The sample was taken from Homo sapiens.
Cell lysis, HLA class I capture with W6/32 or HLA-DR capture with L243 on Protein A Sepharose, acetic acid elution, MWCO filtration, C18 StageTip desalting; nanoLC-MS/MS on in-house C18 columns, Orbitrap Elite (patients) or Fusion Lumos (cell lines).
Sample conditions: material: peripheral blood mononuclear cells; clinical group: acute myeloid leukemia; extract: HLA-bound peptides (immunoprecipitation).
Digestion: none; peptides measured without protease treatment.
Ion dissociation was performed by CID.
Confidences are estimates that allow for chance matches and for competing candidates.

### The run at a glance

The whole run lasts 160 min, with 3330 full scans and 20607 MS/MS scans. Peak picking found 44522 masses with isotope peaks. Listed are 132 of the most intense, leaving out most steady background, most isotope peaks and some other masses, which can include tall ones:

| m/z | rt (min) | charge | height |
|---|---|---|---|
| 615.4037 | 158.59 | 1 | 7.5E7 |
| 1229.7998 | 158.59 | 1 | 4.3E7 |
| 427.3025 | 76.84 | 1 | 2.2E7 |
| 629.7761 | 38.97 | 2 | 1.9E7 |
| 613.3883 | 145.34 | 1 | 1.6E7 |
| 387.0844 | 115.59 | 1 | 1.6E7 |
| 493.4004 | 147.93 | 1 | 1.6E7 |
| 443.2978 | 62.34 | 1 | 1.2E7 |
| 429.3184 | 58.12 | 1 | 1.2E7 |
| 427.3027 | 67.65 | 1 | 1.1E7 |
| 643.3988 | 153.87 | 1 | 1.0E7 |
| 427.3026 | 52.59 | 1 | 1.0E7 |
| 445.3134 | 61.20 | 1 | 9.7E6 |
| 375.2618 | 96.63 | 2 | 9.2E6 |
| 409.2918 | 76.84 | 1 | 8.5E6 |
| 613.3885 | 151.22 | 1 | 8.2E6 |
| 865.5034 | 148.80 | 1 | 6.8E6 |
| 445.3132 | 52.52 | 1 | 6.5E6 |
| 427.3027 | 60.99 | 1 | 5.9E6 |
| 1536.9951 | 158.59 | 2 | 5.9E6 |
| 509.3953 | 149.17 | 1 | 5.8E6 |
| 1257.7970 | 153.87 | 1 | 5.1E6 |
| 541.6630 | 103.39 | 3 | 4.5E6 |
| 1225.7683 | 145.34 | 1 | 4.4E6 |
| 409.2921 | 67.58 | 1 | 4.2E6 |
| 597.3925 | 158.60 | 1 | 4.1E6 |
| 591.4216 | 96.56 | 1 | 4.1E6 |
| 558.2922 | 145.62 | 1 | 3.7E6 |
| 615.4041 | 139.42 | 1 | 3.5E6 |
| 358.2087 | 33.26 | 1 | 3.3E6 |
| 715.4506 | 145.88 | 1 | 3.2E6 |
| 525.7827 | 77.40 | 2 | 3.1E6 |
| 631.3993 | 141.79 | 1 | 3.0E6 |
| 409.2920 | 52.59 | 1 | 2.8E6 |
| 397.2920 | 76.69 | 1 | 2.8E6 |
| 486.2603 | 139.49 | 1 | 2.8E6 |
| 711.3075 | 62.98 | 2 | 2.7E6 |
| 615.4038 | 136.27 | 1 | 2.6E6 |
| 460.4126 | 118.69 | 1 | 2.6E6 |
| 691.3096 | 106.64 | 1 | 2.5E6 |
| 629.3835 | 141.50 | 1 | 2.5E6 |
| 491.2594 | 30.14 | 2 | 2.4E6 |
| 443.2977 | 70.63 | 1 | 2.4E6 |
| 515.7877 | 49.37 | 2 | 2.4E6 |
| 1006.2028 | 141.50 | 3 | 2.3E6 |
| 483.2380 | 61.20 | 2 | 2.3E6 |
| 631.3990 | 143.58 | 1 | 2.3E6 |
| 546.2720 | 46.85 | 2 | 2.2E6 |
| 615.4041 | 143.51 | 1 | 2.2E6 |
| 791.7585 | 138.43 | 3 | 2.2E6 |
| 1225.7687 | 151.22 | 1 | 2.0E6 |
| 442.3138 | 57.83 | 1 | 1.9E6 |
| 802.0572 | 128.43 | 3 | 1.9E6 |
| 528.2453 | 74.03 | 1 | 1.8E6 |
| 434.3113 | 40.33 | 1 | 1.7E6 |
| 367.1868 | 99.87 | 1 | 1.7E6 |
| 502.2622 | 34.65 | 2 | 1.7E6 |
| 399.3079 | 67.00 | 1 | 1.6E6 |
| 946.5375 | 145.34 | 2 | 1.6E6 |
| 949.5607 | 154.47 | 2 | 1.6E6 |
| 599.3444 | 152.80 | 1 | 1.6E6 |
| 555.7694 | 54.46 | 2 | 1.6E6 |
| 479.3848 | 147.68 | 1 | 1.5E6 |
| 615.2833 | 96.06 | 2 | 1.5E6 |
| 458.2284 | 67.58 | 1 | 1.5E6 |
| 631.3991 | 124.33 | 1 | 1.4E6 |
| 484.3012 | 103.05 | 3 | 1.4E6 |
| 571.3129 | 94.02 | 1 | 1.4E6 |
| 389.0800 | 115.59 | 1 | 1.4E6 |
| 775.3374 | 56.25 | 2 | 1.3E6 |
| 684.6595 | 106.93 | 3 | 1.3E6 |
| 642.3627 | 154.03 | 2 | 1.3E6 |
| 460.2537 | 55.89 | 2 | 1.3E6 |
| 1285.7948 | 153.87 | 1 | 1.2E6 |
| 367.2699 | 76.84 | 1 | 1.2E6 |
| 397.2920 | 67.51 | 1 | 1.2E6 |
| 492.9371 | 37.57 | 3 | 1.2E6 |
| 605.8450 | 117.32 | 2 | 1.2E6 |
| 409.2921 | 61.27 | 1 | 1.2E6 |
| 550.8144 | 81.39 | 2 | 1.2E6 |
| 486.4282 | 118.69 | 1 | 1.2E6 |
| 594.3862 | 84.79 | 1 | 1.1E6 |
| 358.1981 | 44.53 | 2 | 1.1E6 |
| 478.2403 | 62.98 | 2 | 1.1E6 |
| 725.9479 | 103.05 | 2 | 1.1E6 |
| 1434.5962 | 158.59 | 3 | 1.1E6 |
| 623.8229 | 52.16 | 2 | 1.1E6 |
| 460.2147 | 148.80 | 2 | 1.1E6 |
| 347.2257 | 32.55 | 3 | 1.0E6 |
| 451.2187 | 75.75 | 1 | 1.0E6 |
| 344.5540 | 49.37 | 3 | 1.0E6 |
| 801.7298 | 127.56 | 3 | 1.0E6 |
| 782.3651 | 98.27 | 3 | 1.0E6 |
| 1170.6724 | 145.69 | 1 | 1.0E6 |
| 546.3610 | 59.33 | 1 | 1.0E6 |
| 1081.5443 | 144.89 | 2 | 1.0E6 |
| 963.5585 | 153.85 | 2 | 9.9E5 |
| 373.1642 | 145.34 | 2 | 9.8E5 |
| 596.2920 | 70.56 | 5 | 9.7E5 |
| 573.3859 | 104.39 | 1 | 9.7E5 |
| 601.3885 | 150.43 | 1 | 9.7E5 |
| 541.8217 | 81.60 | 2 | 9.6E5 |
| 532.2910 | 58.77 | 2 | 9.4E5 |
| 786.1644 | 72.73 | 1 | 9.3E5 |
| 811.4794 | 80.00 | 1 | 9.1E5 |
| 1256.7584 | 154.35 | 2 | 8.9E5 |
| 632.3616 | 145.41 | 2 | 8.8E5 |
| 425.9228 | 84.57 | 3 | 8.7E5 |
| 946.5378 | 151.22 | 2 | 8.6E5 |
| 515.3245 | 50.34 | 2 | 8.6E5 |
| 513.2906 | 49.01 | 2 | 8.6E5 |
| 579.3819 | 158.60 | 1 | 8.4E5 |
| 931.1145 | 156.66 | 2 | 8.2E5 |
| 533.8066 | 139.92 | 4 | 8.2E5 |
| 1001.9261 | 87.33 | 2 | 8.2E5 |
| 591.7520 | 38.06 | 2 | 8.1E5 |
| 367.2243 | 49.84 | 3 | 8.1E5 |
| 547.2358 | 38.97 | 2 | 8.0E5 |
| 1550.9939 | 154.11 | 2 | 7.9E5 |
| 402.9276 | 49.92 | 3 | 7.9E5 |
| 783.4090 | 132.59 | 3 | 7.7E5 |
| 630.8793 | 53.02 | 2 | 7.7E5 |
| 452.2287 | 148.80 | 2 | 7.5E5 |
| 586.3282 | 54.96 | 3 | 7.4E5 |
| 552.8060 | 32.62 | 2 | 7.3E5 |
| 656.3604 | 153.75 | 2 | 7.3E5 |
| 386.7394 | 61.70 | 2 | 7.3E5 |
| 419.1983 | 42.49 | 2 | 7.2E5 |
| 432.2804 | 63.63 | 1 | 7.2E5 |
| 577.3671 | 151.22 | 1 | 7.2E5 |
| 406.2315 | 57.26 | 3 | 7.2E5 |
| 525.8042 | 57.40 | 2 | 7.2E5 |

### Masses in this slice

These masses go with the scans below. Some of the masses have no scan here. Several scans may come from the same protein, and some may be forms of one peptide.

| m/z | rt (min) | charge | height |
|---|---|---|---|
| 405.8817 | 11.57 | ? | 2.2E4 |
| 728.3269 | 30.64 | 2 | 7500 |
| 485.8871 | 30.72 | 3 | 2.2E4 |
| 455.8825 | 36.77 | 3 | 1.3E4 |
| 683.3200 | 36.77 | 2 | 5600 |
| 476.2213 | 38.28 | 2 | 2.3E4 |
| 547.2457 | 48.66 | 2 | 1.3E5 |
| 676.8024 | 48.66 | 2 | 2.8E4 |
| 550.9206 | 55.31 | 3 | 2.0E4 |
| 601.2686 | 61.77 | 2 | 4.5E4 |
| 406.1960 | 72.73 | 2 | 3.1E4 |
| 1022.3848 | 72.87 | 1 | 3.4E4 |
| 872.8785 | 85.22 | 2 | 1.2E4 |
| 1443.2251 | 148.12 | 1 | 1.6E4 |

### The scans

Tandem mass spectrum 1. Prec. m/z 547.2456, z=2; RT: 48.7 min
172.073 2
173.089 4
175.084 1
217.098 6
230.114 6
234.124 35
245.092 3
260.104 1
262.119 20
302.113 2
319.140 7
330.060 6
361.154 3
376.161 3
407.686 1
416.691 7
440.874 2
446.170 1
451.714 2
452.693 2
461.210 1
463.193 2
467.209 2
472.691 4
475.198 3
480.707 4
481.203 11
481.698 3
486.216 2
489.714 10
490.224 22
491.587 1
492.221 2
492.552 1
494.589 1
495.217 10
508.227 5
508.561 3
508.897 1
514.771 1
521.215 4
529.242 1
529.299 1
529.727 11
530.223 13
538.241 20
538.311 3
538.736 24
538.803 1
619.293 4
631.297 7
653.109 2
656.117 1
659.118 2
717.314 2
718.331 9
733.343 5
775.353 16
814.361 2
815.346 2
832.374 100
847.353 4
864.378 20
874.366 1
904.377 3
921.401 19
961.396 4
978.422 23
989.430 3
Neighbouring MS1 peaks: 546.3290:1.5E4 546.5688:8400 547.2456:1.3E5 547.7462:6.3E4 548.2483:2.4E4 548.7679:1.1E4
Match: NFGGSRNMGGP, 99%
Protein: Heterogeneous nuclear ribonucleoproteins A2/B1 (HNRNPA2B1, P22626)
Explained peaks:
230.114  y3 +GGP
361.154  y4 +M
475.198  y5 +N
631.297  y6 +R
718.331  y7 +S
775.353  y8 +G
832.374  y9 +G
416.691  y9++
490.224  y10++ +F
262.119  b2 +NF
319.140  b3 +G
376.161  b4 +G
463.193  b5 +S
619.293  b6 +R
733.343  b7 +N
864.378  b8 +M
921.401  b9 +G
978.422  b10 +G
489.714  b10++
814.361  y9-H2O
815.346  y9-NH3
407.686  y9-H2O++
245.092  b2-NH3
302.113  b3-NH3
446.170  b5-NH3
847.353  b8-NH3
904.377  b9-NH3
452.693  b9-NH3++
961.396  b10-NH3
480.707  b10-H2O++
481.203  b10-NH3++
234.124  a2
538.241  precursor-H2O++
538.736  precursor-NH3++

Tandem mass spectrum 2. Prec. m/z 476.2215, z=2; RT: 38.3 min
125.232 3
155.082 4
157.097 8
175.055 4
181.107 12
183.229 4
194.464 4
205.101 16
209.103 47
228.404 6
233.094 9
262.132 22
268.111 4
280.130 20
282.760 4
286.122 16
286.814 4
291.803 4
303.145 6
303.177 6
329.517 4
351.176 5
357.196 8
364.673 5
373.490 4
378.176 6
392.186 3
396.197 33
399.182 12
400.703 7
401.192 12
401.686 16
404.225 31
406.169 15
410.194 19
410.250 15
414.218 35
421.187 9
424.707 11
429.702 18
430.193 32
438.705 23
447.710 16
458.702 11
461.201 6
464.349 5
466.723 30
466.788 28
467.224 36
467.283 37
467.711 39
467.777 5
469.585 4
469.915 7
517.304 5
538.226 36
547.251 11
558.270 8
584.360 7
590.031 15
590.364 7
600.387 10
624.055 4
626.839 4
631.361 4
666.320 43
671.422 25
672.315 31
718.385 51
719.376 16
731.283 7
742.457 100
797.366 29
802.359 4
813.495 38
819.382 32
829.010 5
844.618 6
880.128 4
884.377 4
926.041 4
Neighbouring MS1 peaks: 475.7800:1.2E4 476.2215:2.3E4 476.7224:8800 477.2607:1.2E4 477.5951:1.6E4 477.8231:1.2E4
Match: GPMKSGNFGG, 99%
Protein: Heterogeneous nuclear ribonucleoproteins A2/B1 (HNRNPA2B1, P22626)
Explained peaks:
280.130  y3 +FGG
538.226  y6 +SGN
666.320  y7 +K
797.366  y8 +M
399.182  y8++
447.710  y9++ +P
155.082  b2 +GP
286.122  b3 +M
414.218  b4 +K
558.270  b6 +SG
672.315  b7 +N
819.382  b8 +F
410.194  b8++
438.705  b9++ +G
268.111  b3-H2O
802.359  b8-NH3
401.192  b8-H2O++
401.686  b8-NH3++
429.702  b9-H2O++
430.193  b9-NH3++
467.711  precursor-NH3++
357.196  int(PMK)
406.169  int(SGNF)

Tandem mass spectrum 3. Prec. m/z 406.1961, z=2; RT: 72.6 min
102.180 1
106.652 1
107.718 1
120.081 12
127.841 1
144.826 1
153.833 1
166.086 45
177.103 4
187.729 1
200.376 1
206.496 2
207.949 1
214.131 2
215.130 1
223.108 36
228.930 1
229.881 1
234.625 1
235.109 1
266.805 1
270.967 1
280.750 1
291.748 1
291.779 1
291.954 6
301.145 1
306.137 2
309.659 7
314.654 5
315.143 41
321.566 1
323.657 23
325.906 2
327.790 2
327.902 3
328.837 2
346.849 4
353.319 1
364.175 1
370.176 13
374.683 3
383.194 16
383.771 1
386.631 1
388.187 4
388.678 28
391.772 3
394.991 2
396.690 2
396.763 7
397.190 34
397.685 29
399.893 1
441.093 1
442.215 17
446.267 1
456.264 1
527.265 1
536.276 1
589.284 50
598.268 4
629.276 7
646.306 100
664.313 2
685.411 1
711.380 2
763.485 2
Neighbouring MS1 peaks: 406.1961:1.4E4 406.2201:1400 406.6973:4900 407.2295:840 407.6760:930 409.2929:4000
Match: GRGGNFGF, 90%
Protein: Heterogeneous nuclear ribonucleoproteins A2/B1 (HNRNPA2B1, P22626)
Explained peaks:
166.086  y1 +F
223.108  y2 +G
370.176  y3 +F
598.268  y6 +GGN
214.131  b2 +GR
442.215  b5 +GGN
589.284  b6 +F
646.306  b7 +G
323.657  b7++
629.276  b7-NH3
314.654  b7-H2O++
315.143  b7-NH3++
397.190  precursor-H2O++
397.685  precursor-NH3++
120.081  Imm-F

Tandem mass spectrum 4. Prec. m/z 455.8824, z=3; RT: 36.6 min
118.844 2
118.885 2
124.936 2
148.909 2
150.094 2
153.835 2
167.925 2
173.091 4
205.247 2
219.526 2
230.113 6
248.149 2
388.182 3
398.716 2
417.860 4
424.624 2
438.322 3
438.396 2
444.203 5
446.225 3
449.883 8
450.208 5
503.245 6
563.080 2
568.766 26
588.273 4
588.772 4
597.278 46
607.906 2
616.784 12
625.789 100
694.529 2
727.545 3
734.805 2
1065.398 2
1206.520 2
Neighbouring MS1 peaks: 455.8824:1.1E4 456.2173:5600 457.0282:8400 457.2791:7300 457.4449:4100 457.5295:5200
Match: KSGNFGGSRNMGGP, 90%
Protein: Heterogeneous nuclear ribonucleoproteins A2/B1 (HNRNPA2B1, P22626)
Explained peaks:
173.091  y2 +GP
230.113  y3 +G
388.182  y8++
446.225  b9++
503.245  b10++ +N
568.766  b11++ +M
597.278  b12++ +G
625.789  b13++ +G
588.273  b12-H2O++
616.784  b13-H2O++
449.883  precursor-H2O+++
450.208  precursor-NH3+++
588.772  b12-H2O++ isotope

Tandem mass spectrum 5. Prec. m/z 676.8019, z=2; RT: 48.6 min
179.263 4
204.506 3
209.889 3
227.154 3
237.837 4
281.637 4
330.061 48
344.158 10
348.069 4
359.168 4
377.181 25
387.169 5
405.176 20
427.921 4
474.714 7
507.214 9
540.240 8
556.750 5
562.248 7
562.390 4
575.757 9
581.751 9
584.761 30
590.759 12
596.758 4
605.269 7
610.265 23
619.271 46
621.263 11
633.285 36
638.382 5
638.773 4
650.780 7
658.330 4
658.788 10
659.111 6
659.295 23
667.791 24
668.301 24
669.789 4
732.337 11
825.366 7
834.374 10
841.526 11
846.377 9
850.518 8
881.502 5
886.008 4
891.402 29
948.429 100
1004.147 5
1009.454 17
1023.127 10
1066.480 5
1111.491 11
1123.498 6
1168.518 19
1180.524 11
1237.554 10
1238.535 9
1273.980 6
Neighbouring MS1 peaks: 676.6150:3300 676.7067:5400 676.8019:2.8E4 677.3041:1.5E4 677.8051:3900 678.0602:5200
Match: SPGYGGGRGGYGGGGP, 99%
Protein: Heterogeneous nuclear ribonucleoproteins A2/B1 (HNRNPA2B1, P22626)
Explained peaks:
344.158  y5
507.214  y6 +Y
621.263  y8 +GG
834.374  y10 +GR
891.402  y11 +G
948.429  y12 +G
474.714  y12++
1111.491  y13 +Y
1168.518  y14 +G
584.761  y14++
633.285  y15++ +P
405.176  b4
732.337  b8
846.377  b10 +GG
1009.454  b11 +Y
1066.480  b12 +G
1123.498  b13 +G
562.248  b13++
1180.524  b14 +G
590.759  b14++
1237.554  b15 +G
619.271  b15++
387.169  b4-H2O
581.751  b14-H2O++
610.265  b15-H2O++
377.181  a4
667.791  precursor-H2O++
668.301  precursor-NH3++

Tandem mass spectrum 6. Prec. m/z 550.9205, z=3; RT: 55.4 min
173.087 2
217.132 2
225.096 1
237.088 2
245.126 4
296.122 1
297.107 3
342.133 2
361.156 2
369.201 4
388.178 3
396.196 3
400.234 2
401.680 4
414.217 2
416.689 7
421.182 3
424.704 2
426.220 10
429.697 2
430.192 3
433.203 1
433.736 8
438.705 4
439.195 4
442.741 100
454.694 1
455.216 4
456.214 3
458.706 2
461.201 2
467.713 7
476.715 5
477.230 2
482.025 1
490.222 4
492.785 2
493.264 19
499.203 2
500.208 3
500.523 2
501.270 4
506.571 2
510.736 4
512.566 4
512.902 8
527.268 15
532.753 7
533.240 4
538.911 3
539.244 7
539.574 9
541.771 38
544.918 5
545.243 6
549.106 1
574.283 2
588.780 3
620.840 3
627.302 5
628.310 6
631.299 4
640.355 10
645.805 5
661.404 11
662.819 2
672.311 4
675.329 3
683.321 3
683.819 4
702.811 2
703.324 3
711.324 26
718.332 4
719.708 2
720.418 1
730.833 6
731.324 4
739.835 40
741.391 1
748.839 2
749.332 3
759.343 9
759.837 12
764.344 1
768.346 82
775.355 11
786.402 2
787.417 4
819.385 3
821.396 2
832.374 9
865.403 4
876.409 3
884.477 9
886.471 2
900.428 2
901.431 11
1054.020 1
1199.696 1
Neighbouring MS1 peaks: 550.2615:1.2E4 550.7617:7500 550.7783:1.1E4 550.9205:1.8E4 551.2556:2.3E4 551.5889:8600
Relative to scan 4, the neutral mass is about 285.11 Da heavier. Shared peaks include that scan's y8++. Shifted by that mass, divided by the ion's charge: that scan's b9++ to 588.780 (b12++ here), b10++ to 645.805 (b13++ here), b11++ to 711.324 (b14++ here), b12++ to 739.835 (b15++ here), b13++ to 768.346 (b16++ here).
Match: GPMKSGNFGGSRNMGGP, 99%
Protein: Heterogeneous nuclear ribonucleoproteins A2/B1 (HNRNPA2B1, P22626)
Explained peaks:
361.156  y4
631.299  y6 +RN
718.332  y7 +S
775.355  y8 +G
388.178  y8++
832.374  y9 +G
416.689  y9++
490.222  y10++ +F
683.321  y14++
748.839  y15++ +M
414.217  b4
672.311  b7 +SGN
819.385  b8 +F
876.409  b9 +G
438.705  b9++
510.736  b11++ +GS
588.780  b12++ +R
645.805  b13++ +N
711.324  b14++ +M
739.835  b15++ +G
768.346  b16++ +G
401.680  b8-NH3++
429.697  b9-H2O++
430.192  b9-NH3++
458.706  b10-NH3++
702.811  b14-NH3++
730.833  b15-H2O++
731.324  b15-NH3++
759.343  b16-H2O++
759.837  b16-NH3++
544.918  precursor-H2O+++
545.243  precursor-NH3+++
683.819  y14++ isotope

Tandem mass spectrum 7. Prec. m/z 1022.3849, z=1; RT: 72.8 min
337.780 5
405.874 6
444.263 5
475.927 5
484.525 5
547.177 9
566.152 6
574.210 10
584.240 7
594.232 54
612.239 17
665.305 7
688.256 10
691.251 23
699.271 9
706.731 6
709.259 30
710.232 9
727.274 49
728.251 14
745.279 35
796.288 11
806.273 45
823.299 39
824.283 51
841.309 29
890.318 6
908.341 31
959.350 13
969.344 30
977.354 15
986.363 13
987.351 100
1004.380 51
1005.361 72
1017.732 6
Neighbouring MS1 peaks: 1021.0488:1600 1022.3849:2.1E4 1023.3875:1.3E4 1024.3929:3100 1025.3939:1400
Match: GGYGGGYDNY, 99%
Protein: Heterogeneous nuclear ribonucleoproteins A2/B1 (HNRNPA2B1, P22626)
Explained peaks:
574.210  y4
688.256  y6 +GG
745.279  y7 +G
908.341  y8 +Y
612.239  b7
727.274  b8 +D
841.309  b9 +N
728.251  y7-NH3
594.232  b7-H2O
709.259  b8-H2O
823.299  b9-H2O
824.283  b9-NH3
699.271  a8
1004.380  precursor-H2O
1005.361  precursor-NH3

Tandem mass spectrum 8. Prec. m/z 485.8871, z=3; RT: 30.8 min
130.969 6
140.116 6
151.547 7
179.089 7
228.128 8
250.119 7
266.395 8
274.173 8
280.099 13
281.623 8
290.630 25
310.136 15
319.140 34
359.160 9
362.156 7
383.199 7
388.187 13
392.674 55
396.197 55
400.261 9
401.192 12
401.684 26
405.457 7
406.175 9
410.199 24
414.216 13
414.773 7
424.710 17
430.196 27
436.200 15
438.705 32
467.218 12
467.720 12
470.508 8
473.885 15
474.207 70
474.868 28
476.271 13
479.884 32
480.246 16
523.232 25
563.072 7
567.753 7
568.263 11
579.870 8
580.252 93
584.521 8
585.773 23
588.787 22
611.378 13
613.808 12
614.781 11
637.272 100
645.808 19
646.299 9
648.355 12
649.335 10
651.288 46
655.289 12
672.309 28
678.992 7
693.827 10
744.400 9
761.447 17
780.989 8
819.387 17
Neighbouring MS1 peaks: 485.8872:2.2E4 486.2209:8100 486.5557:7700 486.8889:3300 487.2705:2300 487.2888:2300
Relative to scan 6, the neutral mass is about 195.10 Da lighter. Recurring here: that scan's b4, b7, b8, b9++, b12++ and b13++. Shifted by that mass, divided by the ion's charge: scan 6's y6 to 436.200 (y3 here), y7 to 523.232 (y4 here), y8 to 580.252 (y5 here), y8++ to 290.630 (y5++ here), y9 to 637.272 (y6 here).
Match: GPMKSGNFGGSRNM[Oxidation], 99%
Protein: Heterogeneous nuclear ribonucleoproteins A2/B1 (HNRNPA2B1, P22626)
Explained peaks:
280.099  y2 +NM[Oxidation]
436.200  y3 +R
523.232  y4 +S
580.252  y5 +G
290.630  y5++
637.272  y6 +G
319.140  y6++
392.674  y7++ +F
585.773  y11++
651.288  y12++ +M
414.216  b4
672.309  b7 +SGN
819.387  b8 +F
410.199  b8++
438.705  b9++ +G
467.218  b10++ +G
588.787  b12++ +SR
645.808  b13++ +N
281.623  y5-H2O++
310.136  y6-H2O++
655.289  b7-NH3
401.192  b8-H2O++
401.684  b8-NH3++
430.196  b9-NH3++
479.884  precursor-H2O+++
406.175  int(SGNF)
467.720  b10++ isotope

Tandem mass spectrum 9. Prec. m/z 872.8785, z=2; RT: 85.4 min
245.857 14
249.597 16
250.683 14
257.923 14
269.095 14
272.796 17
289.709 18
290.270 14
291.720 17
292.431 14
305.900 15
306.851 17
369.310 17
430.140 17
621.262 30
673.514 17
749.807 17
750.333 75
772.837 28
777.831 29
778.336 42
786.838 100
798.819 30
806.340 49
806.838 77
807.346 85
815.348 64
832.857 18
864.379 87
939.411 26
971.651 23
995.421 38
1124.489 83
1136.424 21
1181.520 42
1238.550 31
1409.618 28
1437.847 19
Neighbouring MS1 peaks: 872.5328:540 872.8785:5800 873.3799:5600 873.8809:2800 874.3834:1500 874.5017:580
Match: FGGSRNMGGPYGGGNYGP, 99%
Protein: Heterogeneous nuclear ribonucleoproteins A2/B1 (HNRNPA2B1, P22626)
Explained peaks:
621.262  y7
995.421  y11
750.333  b7
807.346  b8 +G
864.379  b9 +G
1124.489  b11 +PY
1181.520  b12 +G
1238.550  b13 +G
1409.618  b15 +GN
786.838  b16++ +Y
815.348  b17++ +G
777.831  b16-H2O++
778.336  b16-NH3++
806.340  b17-H2O++
806.838  b17-NH3++

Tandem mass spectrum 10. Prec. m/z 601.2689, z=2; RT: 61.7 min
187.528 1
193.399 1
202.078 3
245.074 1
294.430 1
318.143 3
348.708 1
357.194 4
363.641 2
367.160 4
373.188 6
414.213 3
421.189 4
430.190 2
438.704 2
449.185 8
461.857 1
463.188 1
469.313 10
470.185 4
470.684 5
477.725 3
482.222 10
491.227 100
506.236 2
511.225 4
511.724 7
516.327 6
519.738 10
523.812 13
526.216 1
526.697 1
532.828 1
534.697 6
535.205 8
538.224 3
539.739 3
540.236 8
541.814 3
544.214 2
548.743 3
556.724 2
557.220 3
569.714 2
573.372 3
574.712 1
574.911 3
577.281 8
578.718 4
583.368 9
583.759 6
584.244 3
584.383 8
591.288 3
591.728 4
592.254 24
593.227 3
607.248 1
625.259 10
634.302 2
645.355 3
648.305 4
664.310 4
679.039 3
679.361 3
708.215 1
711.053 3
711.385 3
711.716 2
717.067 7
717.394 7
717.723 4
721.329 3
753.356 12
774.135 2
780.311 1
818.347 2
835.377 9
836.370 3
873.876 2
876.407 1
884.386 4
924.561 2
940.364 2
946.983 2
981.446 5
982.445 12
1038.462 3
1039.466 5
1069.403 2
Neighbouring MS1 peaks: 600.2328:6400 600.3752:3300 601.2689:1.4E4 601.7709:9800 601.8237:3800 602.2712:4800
Match: YGPMKSGNFGGS, 99%
Protein: Heterogeneous nuclear ribonucleoproteins A2/B1 (HNRNPA2B1, P22626)
Explained peaks:
367.160  y4
538.224  y6 +GN
625.259  y7 +S
753.356  y8 +K
884.386  y9 +M
981.446  y10 +P
491.227  y10++
1038.462  y11 +G
519.738  y11++
318.143  b3 +YGP
449.185  b4 +M
577.281  b5 +K
664.310  b6 +S
721.329  b7 +G
835.377  b8 +N
982.445  b9 +F
1039.466  b10 +G
548.743  b11++ +G
463.188  y5-H2O
607.248  y7-H2O
482.222  y10-H2O++
818.347  b8-NH3
511.225  b10-H2O++
511.724  b10-NH3++
539.739  b11-H2O++
540.236  b11-NH3++
421.189  a4
357.194  int(PMK)

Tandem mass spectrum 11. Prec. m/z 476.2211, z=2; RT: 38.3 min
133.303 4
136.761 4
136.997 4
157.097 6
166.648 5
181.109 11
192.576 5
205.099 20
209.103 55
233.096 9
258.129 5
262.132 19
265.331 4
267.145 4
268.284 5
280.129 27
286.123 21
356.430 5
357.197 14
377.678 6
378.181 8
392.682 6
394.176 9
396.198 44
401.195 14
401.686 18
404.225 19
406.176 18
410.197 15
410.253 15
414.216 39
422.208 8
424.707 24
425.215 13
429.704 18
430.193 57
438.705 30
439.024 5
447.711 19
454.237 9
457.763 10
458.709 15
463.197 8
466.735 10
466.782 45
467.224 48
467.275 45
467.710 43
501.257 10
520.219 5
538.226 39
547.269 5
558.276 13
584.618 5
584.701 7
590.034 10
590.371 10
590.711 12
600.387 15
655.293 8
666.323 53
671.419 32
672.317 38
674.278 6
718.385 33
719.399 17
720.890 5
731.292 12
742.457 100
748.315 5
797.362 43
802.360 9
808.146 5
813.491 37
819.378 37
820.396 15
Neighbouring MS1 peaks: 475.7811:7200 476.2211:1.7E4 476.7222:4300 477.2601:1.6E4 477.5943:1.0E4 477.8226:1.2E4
Same precursor as scan 2 and at about the same time. Recurring here: scan 2's b8, b8++, b9++, y3, y6, y7, y8 and y9++.
Match: GPMKSGNFGG, 99%
Protein: Heterogeneous nuclear ribonucleoproteins A2/B1 (HNRNPA2B1, P22626)
Explained peaks:
280.129  y3 +FGG
394.176  y4 +N
538.226  y6 +SG
666.323  y7 +K
797.362  y8 +M
447.711  y9++ +P
286.123  b3 +GPM
414.216  b4 +K
501.257  b5 +S
558.276  b6 +G
672.317  b7 +N
819.378  b8 +F
410.197  b8++
438.705  b9++ +G
520.219  y6-H2O
655.293  b7-NH3
802.360  b8-NH3
401.195  b8-H2O++
401.686  b8-NH3++
429.704  b9-H2O++
430.193  b9-NH3++
258.129  a3
467.224  precursor-H2O++
467.710  precursor-NH3++
205.099  int(FG)
357.197  int(PMK)
406.176  int(SGNF)

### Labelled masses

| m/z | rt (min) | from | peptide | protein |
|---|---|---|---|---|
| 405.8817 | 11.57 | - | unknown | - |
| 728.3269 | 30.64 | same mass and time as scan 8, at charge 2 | GPMKSGNFGGSRNM[Oxidation] | HNRNPA2B1 |
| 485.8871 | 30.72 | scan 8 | GPMKSGNFGGSRNM[Oxidation] | HNRNPA2B1 |
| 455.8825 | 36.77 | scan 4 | KSGNFGGSRNMGGP | HNRNPA2B1 |
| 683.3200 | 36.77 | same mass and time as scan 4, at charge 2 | KSGNFGGSRNMGGP | HNRNPA2B1 |
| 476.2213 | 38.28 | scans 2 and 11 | GPMKSGNFGG | HNRNPA2B1 |
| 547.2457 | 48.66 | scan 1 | NFGGSRNMGGP | HNRNPA2B1 |
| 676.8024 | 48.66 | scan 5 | SPGYGGGRGGYGGGGP | HNRNPA2B1 |
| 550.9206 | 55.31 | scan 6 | GPMKSGNFGGSRNMGGP | HNRNPA2B1 |
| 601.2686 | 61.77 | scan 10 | YGPMKSGNFGGS | HNRNPA2B1 |
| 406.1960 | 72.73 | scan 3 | GRGGNFGF | HNRNPA2B1 |
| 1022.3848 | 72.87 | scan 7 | GGYGGGYDNY | HNRNPA2B1 |
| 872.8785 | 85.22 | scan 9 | FGGSRNMGGPYGGGNYGP | HNRNPA2B1 |
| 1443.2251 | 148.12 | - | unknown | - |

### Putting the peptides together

- Scans 1, 2, 3, 4, 5, 6, 7, 8, 9, 10 and 11: 10 peptides of Heterogeneous nuclear ribonucleoproteins A2/B1 (HNRNPA2B1, P22626). These scans cover residues 202-209, 259-274, 281-290 and 313-338 of its 353 residues.